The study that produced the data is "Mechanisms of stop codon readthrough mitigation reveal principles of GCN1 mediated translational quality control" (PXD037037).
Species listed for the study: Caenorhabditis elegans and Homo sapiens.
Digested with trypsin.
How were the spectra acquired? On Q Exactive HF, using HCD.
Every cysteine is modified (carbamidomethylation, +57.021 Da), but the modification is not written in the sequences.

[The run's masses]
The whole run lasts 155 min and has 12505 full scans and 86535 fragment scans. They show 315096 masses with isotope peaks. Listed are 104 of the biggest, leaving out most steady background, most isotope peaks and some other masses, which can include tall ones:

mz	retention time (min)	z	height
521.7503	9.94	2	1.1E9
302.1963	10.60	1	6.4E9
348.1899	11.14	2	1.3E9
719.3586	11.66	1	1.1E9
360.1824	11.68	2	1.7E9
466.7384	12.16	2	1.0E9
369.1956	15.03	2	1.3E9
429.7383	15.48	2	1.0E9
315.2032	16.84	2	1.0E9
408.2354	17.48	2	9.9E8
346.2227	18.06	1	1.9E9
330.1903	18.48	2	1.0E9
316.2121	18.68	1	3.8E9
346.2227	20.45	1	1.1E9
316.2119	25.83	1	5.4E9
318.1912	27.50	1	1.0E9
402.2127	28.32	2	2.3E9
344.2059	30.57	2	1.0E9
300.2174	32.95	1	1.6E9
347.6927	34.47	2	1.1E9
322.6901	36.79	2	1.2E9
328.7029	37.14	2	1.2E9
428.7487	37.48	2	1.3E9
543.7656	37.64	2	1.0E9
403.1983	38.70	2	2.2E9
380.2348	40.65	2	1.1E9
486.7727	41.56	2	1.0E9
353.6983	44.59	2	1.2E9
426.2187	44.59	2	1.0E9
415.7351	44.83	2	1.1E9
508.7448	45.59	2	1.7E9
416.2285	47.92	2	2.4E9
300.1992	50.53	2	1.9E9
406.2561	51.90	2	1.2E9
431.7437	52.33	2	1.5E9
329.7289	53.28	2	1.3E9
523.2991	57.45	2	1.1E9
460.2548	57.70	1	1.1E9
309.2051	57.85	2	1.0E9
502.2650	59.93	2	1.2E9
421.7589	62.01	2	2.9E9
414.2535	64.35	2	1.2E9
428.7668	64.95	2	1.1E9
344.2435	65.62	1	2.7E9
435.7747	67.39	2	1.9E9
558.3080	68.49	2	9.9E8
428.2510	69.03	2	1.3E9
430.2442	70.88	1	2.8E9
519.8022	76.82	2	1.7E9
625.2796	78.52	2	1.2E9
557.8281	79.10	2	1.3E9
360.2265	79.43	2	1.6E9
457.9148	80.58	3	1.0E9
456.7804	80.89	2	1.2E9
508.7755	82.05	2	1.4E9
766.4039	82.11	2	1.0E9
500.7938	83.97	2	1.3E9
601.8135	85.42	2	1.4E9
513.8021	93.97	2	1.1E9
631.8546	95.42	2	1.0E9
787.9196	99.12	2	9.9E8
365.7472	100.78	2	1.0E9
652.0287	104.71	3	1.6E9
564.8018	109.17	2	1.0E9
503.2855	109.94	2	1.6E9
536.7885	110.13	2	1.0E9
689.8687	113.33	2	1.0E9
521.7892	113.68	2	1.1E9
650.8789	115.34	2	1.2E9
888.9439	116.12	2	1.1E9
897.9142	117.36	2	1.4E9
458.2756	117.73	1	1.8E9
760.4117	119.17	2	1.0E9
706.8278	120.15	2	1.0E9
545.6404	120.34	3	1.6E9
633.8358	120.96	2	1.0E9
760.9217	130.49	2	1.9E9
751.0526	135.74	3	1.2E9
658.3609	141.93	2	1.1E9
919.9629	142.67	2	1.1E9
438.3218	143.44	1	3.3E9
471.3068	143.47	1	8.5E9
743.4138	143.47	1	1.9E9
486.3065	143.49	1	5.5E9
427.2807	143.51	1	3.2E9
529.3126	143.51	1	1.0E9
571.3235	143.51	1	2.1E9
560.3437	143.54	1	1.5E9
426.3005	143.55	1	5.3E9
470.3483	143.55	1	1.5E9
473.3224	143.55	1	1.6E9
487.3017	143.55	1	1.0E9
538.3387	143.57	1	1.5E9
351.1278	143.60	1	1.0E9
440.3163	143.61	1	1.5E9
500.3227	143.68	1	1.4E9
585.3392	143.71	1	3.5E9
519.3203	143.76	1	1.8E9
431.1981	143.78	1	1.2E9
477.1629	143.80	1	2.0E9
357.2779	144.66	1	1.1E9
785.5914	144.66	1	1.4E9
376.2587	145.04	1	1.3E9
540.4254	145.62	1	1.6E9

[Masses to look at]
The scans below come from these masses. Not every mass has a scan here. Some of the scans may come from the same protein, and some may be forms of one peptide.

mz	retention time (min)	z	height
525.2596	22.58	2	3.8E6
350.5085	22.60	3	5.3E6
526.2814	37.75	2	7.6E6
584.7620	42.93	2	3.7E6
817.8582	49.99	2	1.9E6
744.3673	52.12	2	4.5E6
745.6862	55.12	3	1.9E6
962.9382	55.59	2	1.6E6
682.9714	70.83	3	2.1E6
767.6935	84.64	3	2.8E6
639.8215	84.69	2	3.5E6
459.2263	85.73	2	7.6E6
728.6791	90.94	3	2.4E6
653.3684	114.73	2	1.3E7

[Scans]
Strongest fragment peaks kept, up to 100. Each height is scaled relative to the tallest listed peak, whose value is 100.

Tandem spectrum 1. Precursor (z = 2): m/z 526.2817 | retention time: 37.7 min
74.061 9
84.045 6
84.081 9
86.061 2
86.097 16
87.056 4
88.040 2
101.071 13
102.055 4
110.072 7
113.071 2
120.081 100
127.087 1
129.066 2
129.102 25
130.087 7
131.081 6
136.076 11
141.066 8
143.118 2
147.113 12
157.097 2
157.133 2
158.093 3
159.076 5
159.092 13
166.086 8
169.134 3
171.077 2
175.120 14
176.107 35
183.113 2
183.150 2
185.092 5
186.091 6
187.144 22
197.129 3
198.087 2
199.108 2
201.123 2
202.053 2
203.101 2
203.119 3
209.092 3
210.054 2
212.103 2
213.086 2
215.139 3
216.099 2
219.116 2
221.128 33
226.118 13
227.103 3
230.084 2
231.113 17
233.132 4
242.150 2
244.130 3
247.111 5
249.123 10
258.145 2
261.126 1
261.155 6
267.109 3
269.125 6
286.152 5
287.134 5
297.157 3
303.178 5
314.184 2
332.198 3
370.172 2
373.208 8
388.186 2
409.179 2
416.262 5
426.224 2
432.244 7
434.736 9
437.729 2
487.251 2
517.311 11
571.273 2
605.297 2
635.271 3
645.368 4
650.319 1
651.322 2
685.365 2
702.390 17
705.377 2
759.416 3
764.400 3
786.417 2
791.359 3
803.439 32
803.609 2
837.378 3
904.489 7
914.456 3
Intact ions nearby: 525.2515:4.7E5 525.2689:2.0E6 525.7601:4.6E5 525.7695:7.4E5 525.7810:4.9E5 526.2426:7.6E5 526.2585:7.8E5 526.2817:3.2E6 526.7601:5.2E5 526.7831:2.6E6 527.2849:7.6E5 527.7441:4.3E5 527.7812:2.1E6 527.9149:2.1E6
Assignment: FTTGQTIQR
Confidence in the match: high
Protein: S5 DRBM domain-containing protein (sel-1, G5EFG0)
Assigned peaks: 74.061 [immonium T], 84.045 [immonium Q-NH3], 86.097 [immonium L/I], 101.071 [immonium Q], 120.081 [immonium F], 158.093 [y1-NH3], 175.120 [y1], 185.092 [internal TT-H2O], 187.144 [internal TI-CO], 197.129 [internal TI-H2O], 203.101 [internal TT], 215.139 [internal TI], 221.128 [a2], 231.113 [b2-H2O], 242.150 [internal IQ], 249.123 [b2], 286.152 [y2-NH3], 303.178 [y2], 314.184 [y5-H2O²⁺], 388.186 [internal TTGQ], 416.262 [y3], 517.311 [y4], 645.368 [y5], 685.365 [y6-NH3], 702.390 [y6], 786.417 [y7-NH3], 803.439 [y7], 904.489 [y8]
Likely also present: GTQIYNPEK, charge 2, m/z 525.27; its peaks: 147.113 [y1], 159.076 [b2], 287.134 [b3], 373.208 [y3], 487.251 [y4], 650.319 [y5]

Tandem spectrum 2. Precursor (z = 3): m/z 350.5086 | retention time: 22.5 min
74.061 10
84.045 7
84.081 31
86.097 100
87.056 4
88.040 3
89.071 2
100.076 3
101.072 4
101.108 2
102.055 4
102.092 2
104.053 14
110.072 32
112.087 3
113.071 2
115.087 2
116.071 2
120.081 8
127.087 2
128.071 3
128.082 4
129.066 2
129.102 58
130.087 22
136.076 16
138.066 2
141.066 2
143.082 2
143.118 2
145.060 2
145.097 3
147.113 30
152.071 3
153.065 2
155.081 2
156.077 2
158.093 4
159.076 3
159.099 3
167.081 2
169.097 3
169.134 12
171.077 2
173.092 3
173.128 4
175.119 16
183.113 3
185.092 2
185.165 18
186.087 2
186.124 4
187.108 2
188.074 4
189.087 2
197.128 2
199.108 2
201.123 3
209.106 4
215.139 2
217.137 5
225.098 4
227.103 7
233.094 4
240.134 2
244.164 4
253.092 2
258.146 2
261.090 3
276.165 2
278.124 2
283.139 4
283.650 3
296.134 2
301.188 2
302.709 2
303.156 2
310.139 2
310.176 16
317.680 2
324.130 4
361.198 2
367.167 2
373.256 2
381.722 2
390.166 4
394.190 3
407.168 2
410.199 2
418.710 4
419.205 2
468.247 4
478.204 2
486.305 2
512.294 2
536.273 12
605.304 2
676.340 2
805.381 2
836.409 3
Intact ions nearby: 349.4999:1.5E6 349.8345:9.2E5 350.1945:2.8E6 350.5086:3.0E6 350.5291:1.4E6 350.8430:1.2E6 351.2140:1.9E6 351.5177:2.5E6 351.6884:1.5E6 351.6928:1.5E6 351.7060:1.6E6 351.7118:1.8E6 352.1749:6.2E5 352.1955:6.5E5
Assignment: LMEAHSAYK
Confidence in the match: high
Protein: S5 DRBM domain-containing protein (sel-1, G5EFG0)
Assigned peaks: 74.061 [y1²⁺], 84.045 [immonium E-H2O], 84.081 [immonium K-NH3], 86.097 [immonium L/I], 101.108 [immonium K], 102.055 [immonium E], 104.053 [immonium M], 110.072 [immonium H], 129.102 [y1-H2O], 130.087 [y1-NH3], 136.076 [immonium Y], 141.066 [internal SA-H2O], 147.113 [y1], 159.076 [internal SA], 217.137 [a2], 225.098 [internal HS], 233.094 [internal ME-CO], 261.090 [internal ME], 278.124 [internal AHS-H2O], 296.134 [internal AHS], 303.156 [y5²⁺], 310.176 [y2], 394.190 [y7-H2O²⁺], 468.247 [y4], 605.304 [y5], 676.340 [y6], 805.381 [y7]

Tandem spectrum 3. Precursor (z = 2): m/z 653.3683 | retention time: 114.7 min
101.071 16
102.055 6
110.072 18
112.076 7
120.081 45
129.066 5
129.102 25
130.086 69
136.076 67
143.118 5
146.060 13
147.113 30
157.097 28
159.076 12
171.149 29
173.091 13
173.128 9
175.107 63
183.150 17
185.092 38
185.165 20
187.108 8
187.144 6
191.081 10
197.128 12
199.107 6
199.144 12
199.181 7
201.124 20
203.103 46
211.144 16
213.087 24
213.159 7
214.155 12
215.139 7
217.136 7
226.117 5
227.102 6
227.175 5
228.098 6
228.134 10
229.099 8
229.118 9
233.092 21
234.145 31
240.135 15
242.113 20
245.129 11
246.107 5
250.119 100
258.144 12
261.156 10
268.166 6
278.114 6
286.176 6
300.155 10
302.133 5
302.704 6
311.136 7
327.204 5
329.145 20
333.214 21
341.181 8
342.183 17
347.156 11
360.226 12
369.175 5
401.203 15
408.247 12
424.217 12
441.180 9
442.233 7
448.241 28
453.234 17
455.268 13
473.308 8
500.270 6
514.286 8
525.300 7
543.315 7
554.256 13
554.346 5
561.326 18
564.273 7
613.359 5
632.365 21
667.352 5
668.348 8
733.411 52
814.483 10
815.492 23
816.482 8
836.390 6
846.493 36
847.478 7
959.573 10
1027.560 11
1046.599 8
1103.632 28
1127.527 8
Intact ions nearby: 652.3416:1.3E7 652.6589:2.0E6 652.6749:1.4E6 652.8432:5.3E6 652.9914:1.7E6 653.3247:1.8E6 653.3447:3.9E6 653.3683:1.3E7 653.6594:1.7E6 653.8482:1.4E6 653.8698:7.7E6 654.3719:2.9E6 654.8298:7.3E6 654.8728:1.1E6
Assignment: TTGSLLTAIDVSK
Confidence in the match: high
Protein: S5 DRBM domain-containing protein (sel-1, G5EFG0)
Assigned peaks: 129.102 [y1-H2O], 130.086 [y1-NH3], 147.113 [y1], 175.107 [a2], 185.092 [b2-H2O], 203.103 [b2], 228.098 [internal TGS-H2O], 234.145 [y2], 240.135 [internal GSL-H2O], 242.113 [b3-H2O], 246.107 [internal TGS], 258.144 [internal GSL], 268.166 [internal LTA-H2O], 286.176 [internal LTA], 300.155 [internal AID], 302.133 [internal DVS], 329.145 [b4-H2O], 333.214 [y3], 347.156 [b4], 401.203 [internal TAID], 442.233 [b5-H2O], 448.241 [y4], 543.315 [y5-H2O], 561.326 [y5], 632.365 [y6], 733.411 [y7], 846.493 [y8], 959.573 [y9], 1103.632 [y11]

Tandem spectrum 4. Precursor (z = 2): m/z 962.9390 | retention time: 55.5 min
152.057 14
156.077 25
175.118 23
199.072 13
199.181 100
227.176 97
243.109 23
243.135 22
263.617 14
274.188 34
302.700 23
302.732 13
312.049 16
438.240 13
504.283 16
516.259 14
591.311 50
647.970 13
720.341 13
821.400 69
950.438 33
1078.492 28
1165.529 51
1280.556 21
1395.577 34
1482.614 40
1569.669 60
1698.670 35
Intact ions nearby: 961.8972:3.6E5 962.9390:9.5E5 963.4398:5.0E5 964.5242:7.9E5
Assignment: LLESSDDSQETESTEVR
Confidence in the match: high
Protein: ATP-dependent RNA helicase (CELE_F55F8.2, P91340)
Assigned peaks: 175.118 [y1], 199.181 [a2], 227.176 [b2], 243.135 [internal LE], 274.188 [y2], 504.283 [y4], 591.311 [y5], 720.341 [y6], 821.400 [y7], 950.438 [y8], 1078.492 [y9], 1165.529 [y10], 1280.556 [y11], 1395.577 [y12], 1482.614 [y13], 1569.669 [y14], 1698.670 [y15]

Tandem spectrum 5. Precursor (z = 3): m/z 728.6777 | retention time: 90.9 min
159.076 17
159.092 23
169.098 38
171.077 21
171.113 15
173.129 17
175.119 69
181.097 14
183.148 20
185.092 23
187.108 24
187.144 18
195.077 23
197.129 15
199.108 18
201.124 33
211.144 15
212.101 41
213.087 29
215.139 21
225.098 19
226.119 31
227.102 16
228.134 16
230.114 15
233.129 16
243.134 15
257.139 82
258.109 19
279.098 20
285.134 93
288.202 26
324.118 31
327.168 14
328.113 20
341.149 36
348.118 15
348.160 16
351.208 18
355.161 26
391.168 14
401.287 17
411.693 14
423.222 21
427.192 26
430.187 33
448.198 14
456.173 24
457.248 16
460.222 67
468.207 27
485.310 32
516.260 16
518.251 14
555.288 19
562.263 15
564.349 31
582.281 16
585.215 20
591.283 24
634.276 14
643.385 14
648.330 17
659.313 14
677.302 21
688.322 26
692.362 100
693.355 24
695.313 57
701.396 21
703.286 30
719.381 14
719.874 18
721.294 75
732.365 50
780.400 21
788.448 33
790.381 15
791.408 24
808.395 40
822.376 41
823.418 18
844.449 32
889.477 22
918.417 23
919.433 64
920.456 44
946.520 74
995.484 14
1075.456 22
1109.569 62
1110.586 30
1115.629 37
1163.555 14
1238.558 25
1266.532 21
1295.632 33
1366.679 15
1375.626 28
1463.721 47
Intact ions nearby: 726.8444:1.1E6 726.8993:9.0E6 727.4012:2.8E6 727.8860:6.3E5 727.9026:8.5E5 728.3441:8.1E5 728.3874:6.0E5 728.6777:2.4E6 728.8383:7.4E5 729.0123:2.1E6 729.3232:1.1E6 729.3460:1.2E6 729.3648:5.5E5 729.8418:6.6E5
Assignment: HFYDSAPAGEYGTSHYIIR
Confidence in the match: high
Protein: Probable phosphorylase b kinase regulatory subunit alpha (C14B9.8, P34335)
Assigned peaks: 175.119 [y1], 226.119 [internal PAG], 257.139 [a2], 258.109 [internal AGE], 285.134 [b2], 288.202 [y2], 327.168 [internal SAPA], 351.208 [y5²⁺], 355.161 [internal PAGE], 401.287 [y3], 430.187 [b3-H2O], 448.198 [b3], 555.288 [y9²⁺], 564.349 [y4], 648.330 [y11²⁺], 701.396 [y5], 703.286 [b6-H2O], 721.294 [b6], 732.365 [y13²⁺], 788.448 [y6], 889.477 [y7], 946.520 [y8], 1075.456 [b10], 1109.569 [y9], 1295.632 [y11], 1366.679 [y12], 1463.721 [y13]

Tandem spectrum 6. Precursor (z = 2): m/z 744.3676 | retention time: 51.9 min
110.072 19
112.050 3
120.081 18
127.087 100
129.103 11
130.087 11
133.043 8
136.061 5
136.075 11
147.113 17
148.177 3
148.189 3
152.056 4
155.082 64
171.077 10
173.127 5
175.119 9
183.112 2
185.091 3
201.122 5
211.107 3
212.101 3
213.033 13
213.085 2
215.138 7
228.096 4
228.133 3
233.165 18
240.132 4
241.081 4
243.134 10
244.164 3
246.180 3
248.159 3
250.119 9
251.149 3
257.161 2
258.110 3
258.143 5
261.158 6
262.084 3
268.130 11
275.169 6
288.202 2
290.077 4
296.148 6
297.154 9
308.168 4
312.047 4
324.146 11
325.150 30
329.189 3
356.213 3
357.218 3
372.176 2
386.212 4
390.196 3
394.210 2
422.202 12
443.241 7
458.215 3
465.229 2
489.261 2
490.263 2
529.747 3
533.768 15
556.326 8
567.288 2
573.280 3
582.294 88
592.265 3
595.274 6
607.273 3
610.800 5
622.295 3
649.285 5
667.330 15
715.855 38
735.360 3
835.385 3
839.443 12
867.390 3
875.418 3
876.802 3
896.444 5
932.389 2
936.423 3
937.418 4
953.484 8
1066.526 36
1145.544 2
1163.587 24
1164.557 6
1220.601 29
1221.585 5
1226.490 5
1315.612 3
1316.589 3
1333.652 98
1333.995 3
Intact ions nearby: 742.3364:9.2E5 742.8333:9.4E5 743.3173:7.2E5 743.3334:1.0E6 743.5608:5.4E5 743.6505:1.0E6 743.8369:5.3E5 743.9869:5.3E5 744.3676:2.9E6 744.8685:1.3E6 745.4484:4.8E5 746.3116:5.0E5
Assignment: GPP[Oxidation]GPP[Oxidation]GGPGELGGPGR
Confidence in the match: fairly high
Protein: Nematode cuticle collagen N-terminal domain-containing protein (col-179, O17642)
Assigned peaks: 127.087 [a2], 155.082 [b2], 171.077 [internal P[Oxidation]G], 175.119 [y1], 183.112 [internal PP[Oxidation]-CO], 211.107 [internal PP[Oxidation]], 212.101 [internal GGP], 215.138 [internal EL-CO], 228.096 [internal P[Oxidation]GG], 228.133 [internal LGG], 240.132 [a3], 243.134 [internal EL], 250.119 [b3-H2O], 268.130 [b3], 297.154 [a4], 325.150 [b4], 329.189 [y3], 386.212 [y4], 394.210 [a5], 422.202 [b5], 443.241 [y5], 533.768 [y12²⁺], 556.326 [y6], 573.280 [y13-H2O²⁺], 582.294 [y13²⁺], 592.265 [b7], 610.800 [y14²⁺], 649.285 [b8], 667.330 [y15²⁺], 715.855 [y16²⁺], 735.360 [prec-H2O²⁺], 839.443 [y9], 896.444 [y10], 953.484 [y11], 1066.526 [y12], 1163.587 [y13], 1220.601 [y14], 1333.652 [y15]

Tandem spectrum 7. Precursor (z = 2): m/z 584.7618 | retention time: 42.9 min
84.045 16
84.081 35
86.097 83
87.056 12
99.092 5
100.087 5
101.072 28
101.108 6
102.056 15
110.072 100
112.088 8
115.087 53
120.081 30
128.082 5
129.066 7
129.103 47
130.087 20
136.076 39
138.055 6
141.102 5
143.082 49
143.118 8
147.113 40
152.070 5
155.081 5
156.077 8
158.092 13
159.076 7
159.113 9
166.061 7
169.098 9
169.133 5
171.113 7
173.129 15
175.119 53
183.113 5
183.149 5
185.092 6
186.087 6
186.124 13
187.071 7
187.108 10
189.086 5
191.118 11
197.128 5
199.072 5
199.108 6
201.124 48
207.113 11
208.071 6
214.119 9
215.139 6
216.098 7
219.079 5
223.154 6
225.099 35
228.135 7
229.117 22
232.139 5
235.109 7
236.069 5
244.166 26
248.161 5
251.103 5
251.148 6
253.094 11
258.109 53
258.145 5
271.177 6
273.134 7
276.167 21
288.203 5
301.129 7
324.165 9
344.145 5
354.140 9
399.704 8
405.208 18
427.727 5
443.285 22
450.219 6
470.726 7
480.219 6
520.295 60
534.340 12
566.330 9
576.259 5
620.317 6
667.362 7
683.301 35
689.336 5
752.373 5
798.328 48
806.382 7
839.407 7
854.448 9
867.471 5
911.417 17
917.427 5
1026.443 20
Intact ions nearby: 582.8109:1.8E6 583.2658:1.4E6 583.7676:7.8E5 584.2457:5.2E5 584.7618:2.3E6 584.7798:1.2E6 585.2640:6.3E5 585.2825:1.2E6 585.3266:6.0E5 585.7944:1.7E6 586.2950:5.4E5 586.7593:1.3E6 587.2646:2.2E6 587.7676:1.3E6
Assignment: AADLDYDETR
Confidence in the match: high
Protein: ATP-dependent RNA helicase (CELE_F55F8.2, P91340)
Assigned peaks: 84.045 [immonium E-H2O], 86.097 [immonium L/I], 102.056 [immonium E], 112.088 [immonium R-NH3], 115.087 [a2], 136.076 [immonium Y], 143.082 [b2], 158.092 [y1-NH3], 175.119 [y1], 258.109 [b3], 276.167 [y2], 344.145 [internal DLD], 405.208 [y3], 683.301 [y5], 798.328 [y6], 911.417 [y7], 1026.443 [y8]

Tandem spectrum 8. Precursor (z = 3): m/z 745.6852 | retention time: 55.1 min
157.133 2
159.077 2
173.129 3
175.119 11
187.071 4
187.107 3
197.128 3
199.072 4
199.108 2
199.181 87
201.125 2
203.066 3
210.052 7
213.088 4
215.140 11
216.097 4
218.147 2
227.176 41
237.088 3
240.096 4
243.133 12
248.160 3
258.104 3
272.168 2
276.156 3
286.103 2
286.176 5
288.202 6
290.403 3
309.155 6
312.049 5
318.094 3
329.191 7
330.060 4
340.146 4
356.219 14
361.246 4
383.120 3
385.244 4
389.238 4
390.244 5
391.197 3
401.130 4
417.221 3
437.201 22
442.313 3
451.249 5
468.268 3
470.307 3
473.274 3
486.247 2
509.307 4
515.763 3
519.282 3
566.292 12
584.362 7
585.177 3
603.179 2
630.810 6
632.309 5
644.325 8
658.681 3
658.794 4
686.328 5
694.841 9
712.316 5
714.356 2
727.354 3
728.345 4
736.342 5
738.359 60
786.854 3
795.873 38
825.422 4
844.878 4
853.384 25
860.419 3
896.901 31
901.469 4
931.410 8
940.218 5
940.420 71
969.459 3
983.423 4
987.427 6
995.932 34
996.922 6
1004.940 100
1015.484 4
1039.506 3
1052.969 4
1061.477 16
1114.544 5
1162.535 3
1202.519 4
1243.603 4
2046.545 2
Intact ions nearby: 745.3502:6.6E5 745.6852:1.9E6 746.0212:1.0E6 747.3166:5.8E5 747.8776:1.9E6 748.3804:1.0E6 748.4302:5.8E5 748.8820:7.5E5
Against scan 4, the neutral mass is about 310.17 Da heavier. The peaks in common include that scan's b2 and y1. Shifted by that mass: that scan's y2 to 584.362 (y5 here).
Assignment: LLESSDDSQETESTEVRGPR
Confidence in the match: high
Protein: ATP-dependent RNA helicase (CELE_F55F8.2, P91340)
Assigned peaks: 175.119 [y1], 199.181 [a2], 203.066 [internal SD], 215.140 [internal LE-CO], 216.097 [internal SQ], 227.176 [b2], 243.133 [internal LE], 272.168 [y2], 318.094 [internal SDD], 329.191 [y3], 356.219 [b3], 451.249 [y8²⁺], 468.268 [y4-NH3], 515.763 [y9²⁺], 566.292 [y10²⁺], 584.362 [y5], 630.810 [y11²⁺], 686.328 [y12-NH3²⁺], 694.841 [y12²⁺], 738.359 [y13²⁺], 795.873 [y14²⁺], 844.878 [y15-NH3²⁺], 853.384 [y15²⁺], 896.901 [y16²⁺], 931.410 [y17-H2O²⁺], 940.420 [y17²⁺], 995.932 [y18-H2O²⁺], 1004.940 [y18²⁺], 1052.969 [y19-NH3²⁺], 1061.477 [y19²⁺], 1114.544 [y10-NH3], 1243.603 [y11-NH3]

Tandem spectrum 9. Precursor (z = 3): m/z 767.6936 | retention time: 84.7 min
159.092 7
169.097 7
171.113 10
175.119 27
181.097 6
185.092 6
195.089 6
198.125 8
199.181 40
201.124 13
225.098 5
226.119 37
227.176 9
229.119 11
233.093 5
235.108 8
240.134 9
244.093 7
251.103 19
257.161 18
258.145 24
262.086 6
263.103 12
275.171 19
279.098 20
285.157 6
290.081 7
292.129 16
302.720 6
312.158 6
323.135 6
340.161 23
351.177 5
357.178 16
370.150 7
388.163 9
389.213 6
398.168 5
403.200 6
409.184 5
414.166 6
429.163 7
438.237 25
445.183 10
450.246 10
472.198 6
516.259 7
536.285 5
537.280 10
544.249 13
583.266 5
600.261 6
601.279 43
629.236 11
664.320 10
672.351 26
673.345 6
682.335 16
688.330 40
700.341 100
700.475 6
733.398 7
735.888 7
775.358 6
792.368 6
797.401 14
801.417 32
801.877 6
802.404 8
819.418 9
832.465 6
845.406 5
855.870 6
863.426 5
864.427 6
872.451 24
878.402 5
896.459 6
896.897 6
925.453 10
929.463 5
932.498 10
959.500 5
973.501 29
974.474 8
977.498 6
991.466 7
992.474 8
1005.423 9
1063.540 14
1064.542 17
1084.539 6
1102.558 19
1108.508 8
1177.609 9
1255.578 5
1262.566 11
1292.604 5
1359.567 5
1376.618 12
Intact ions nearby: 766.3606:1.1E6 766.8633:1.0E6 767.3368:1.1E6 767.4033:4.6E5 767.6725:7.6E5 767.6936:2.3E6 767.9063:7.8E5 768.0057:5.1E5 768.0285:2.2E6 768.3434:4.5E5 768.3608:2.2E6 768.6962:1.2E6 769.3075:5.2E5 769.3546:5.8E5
Assignment: YSHGVGVPQNCETALSYYQK
Confidence in the match: high
Protein: S5 DRBM domain-containing protein (sel-1, G5EFG0)
Assigned peaks: 195.089 [internal HG], 198.125 [internal PQ-CO], 201.124 [internal LS], 225.098 [internal SH], 226.119 [internal PQ], 233.093 [b2-H2O], 251.103 [b2], 257.161 [y2-H2O], 258.145 [y2-NH3], 262.086 [internal CE-CO], 275.171 [y2], 290.081 [internal CE], 292.129 [internal YQ], 340.161 [internal PQN], 351.177 [internal HGVG], 370.150 [b3-H2O], 388.163 [b3], 414.166 [internal SYY], 438.237 [y3], 445.183 [b4], 516.259 [a5], 544.249 [b5], 583.266 [b6-H2O], 600.261 [b11²⁺], 601.279 [b6], 629.236 [internal PQNCE], 672.351 [a7], 682.335 [b7-H2O], 688.330 [y5], 700.341 [b7], 792.368 [y13-H2O²⁺], 797.401 [b8], 801.417 [y6], 872.451 [y7], 925.453 [b9], 973.501 [y8], 1084.539 [y9-H2O], 1102.558 [y9], 1262.566 [y10], 1376.618 [y11]

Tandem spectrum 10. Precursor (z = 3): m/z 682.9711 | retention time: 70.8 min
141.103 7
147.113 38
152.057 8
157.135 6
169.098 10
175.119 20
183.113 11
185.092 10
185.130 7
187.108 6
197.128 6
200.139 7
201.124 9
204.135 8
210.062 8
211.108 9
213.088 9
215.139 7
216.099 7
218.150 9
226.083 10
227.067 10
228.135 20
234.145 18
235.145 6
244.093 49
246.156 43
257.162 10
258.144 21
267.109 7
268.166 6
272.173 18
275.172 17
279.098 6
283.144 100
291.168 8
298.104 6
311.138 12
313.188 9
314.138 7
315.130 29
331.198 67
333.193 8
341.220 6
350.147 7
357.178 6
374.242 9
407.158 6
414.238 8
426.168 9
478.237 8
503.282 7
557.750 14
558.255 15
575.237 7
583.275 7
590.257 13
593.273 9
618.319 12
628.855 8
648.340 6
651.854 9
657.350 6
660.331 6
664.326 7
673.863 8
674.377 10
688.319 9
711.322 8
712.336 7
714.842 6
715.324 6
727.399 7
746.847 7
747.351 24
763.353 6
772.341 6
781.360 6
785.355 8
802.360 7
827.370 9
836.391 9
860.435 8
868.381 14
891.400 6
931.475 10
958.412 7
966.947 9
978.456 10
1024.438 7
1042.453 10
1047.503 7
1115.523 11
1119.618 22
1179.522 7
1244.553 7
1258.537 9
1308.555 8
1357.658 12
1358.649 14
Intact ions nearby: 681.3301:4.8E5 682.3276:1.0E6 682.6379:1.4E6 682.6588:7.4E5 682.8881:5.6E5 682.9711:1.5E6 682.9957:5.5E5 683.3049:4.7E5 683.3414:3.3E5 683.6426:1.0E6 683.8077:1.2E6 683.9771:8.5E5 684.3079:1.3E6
Assignment: FYDQAIEHSQDAYM[Oxidation]PSK isolated at M+1
Confidence in the match: high
Protein: S5 DRBM domain-containing protein (sel-1, G5EFG0)
Assigned peaks: 147.113 [y1], 234.145 [y2], 283.144 [a2], 311.138 [b2], 313.188 [y3-H2O], 315.130 [internal DQA], 331.198 [y3], 407.158 [internal YDQ], 414.238 [y4-CH4SO], 426.168 [b3], 478.237 [y4], 590.257 [y10²⁺], 648.340 [y6-CH4SO], 711.322 [y12²⁺], 712.336 [y6], 714.842 [y13-CH4SO²⁺], 746.847 [y13²⁺], 747.351 [y13²⁺+i], 802.360 [y14-NH3²⁺], 827.370 [y7], 836.391 [y15-CH4SO²⁺], 868.381 [y15²⁺], 978.456 [y9-CH4SO], 1024.438 [y9-H2O], 1042.453 [y9], 1179.522 [y10], 1244.553 [y11-CH4SO], 1308.555 [y11]

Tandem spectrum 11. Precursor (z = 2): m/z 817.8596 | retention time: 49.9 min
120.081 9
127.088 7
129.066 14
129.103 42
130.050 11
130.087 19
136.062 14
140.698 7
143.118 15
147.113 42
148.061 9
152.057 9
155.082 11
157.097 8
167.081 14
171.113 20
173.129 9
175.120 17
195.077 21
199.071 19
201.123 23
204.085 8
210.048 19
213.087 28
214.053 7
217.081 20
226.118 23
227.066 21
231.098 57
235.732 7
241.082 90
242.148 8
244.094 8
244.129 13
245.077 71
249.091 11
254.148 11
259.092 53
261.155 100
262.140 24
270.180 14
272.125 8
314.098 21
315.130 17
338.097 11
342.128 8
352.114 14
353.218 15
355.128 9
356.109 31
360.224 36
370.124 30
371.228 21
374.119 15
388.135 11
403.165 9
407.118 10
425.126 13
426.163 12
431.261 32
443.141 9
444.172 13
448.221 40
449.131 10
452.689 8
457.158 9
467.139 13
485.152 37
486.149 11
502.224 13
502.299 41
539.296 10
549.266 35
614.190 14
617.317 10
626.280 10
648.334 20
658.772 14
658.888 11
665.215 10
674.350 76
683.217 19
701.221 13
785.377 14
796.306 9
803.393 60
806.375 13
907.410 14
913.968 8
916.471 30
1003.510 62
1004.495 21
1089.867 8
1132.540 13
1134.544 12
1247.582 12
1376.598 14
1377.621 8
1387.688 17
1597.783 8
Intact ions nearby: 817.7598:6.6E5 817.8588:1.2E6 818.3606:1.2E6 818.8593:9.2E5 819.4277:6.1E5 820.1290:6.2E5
Assignment: EEEDESLEGDAAVNK
Confidence in the match: high
Protein: SGS domain-containing protein (CELE_D1054.3, Q18949)
Assigned peaks: 129.103 [y1-H2O], 130.087 [y1-NH3], 143.118 [internal AV-CO], 147.113 [y1], 171.113 [internal AV], 173.129 [internal SL-CO], 199.071 [internal ES-H2O], 201.123 [internal SL], 217.081 [internal ES], 227.066 [internal ED-H2O], 231.098 [a2], 241.082 [b2-H2O], 242.148 [internal AAV], 244.094 [internal GDA], 244.129 [y2-NH3], 245.077 [internal ED], 259.092 [b2], 261.155 [y2], 315.130 [internal GDAA], 356.109 [internal EED-H2O], 360.224 [y3], 370.124 [b3-H2O], 374.119 [internal EED], 388.135 [b3], 431.261 [y4], 485.152 [b4-H2O], 502.299 [y5], 614.190 [b5-H2O], 617.317 [y6], 674.350 [y7], 701.221 [b6-H2O], 785.377 [y8-H2O], 803.393 [y8], 916.471 [y9], 1003.510 [y10], 1132.540 [y11], 1247.582 [y12], 1376.598 [y13]

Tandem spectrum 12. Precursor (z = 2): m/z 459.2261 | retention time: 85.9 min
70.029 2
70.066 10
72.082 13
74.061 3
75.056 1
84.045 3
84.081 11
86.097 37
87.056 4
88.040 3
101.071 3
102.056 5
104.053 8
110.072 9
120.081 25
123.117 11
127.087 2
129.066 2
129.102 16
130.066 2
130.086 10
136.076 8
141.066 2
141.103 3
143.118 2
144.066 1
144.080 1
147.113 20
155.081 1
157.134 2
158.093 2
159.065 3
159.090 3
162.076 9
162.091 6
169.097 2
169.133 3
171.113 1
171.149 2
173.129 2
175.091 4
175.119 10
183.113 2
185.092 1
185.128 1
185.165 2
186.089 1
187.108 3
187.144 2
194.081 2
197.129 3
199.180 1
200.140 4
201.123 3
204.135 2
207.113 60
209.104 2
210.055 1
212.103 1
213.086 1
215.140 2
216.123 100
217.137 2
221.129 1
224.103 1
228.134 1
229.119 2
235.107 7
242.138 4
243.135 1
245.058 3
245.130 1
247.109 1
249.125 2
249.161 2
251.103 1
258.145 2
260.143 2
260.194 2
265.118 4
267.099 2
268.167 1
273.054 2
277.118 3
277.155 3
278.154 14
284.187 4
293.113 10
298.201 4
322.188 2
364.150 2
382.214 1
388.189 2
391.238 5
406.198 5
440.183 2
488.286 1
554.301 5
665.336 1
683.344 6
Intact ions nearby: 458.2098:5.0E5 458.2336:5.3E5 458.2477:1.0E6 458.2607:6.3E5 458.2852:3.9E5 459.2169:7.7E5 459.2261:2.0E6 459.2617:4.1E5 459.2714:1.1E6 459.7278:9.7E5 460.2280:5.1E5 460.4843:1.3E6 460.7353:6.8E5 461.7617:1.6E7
Assignment: SFEYLMK
Confidence in the match: high
Protein: S5 DRBM domain-containing protein (sel-1, G5EFG0)
Assigned peaks: 84.045 [immonium E-H2O], 84.081 [immonium K-NH3], 86.097 [immonium L/I], 102.056 [immonium E], 104.053 [immonium M], 120.081 [immonium F], 129.102 [y1-H2O], 130.086 [y1-NH3], 136.076 [immonium Y], 147.113 [y1], 207.113 [a2], 235.107 [b2], 260.143 [y2-H2O], 278.154 [y2], 364.150 [b3], 388.189 [internal EYL-H2O], 391.238 [y3], 406.198 [internal EYL], 440.183 [internal FEY], 554.301 [y4], 665.336 [y5-H2O], 683.344 [y5]

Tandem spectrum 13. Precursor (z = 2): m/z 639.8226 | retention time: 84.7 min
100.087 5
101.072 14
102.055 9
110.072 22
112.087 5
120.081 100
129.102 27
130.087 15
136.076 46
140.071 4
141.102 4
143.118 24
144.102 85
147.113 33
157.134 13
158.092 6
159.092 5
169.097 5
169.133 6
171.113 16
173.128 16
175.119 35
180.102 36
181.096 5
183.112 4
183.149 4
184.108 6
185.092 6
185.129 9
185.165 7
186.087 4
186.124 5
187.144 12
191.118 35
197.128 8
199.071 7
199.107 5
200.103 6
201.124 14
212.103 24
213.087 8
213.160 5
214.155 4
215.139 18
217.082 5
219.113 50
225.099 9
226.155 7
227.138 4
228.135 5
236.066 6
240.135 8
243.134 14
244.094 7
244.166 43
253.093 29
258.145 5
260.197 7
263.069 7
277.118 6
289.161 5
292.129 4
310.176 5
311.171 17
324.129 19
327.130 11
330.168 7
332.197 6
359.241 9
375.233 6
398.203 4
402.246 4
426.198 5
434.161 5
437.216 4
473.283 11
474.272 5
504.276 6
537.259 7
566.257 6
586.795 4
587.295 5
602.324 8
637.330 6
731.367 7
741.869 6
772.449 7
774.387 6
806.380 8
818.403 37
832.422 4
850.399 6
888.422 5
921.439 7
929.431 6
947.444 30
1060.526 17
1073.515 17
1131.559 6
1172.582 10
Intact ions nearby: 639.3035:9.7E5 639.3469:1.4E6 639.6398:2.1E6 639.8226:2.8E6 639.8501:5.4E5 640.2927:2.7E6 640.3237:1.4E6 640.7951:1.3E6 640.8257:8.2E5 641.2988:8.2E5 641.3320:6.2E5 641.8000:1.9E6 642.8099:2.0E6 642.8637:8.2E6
Assignment: FALESEEALNR
Confidence in the match: high
Protein: Probable phosphorylase b kinase regulatory subunit alpha (C14B9.8, P34335)
Assigned peaks: 102.055 [immonium E], 112.087 [immonium R-NH3], 120.081 [immonium F], 158.092 [y1-NH3], 175.119 [y1], 191.118 [a2], 219.113 [b2], 289.161 [y2], 330.168 [internal LES], 332.197 [b3], 402.246 [y3], 473.283 [y4], 602.324 [y5], 731.367 [y6], 818.403 [y7], 929.431 [y8-H2O], 947.444 [y8], 1060.526 [y9], 1131.559 [y10]

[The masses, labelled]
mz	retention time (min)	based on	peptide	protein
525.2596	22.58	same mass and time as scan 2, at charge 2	LMEAHSAYK	sel-1
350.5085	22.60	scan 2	LMEAHSAYK	sel-1
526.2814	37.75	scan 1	FTTGQTIQR	sel-1
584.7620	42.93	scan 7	AADLDYDETR	ATP-dependent RNA helicase (P91340)
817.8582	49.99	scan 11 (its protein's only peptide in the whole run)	EEEDESLEGDAAVNK	SGS domain-containing protein (Q18949) (rests on one peptide)
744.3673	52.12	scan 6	GPP[Oxidation]GPP[Oxidation]GGPGELGGPGR	col-179
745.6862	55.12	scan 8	LLESSDDSQETESTEVRGPR	ATP-dependent RNA helicase (P91340)
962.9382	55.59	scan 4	LLESSDDSQETESTEVR	ATP-dependent RNA helicase (P91340)
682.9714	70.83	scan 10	FYDQAIEHSQDAYM[Oxidation]PSK isolated at M+1	sel-1
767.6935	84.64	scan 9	YSHGVGVPQNCETALSYYQK	sel-1
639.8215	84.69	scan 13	FALESEEALNR	C14B9.8
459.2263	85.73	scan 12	SFEYLMK	sel-1
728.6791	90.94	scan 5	HFYDSAPAGEYGTSHYIIR	C14B9.8
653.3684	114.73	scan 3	TTGSLLTAIDVSK	sel-1

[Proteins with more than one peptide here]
- Scans 1, 2, 3, 9, 10 and 12: 6 peptides of S5 DRBM domain-containing protein (sel-1, G5EFG0). These scans cover residues 39-51, 214-233, 244-252, 350-356, 479-487 and 613-629 of its 685 residues.
- Scans 4, 7 and 8: 3 peptides of ATP-dependent RNA helicase (CELE_F55F8.2, P91340). These scans cover residues 218-237 and 612-621 of its 746 residues.
- Scans 5 and 13: 2 peptides of Probable phosphorylase b kinase regulatory subunit alpha (C14B9.8, P34335). These scans cover residues 1107-1117 and 1201-1219 of its 1226 residues.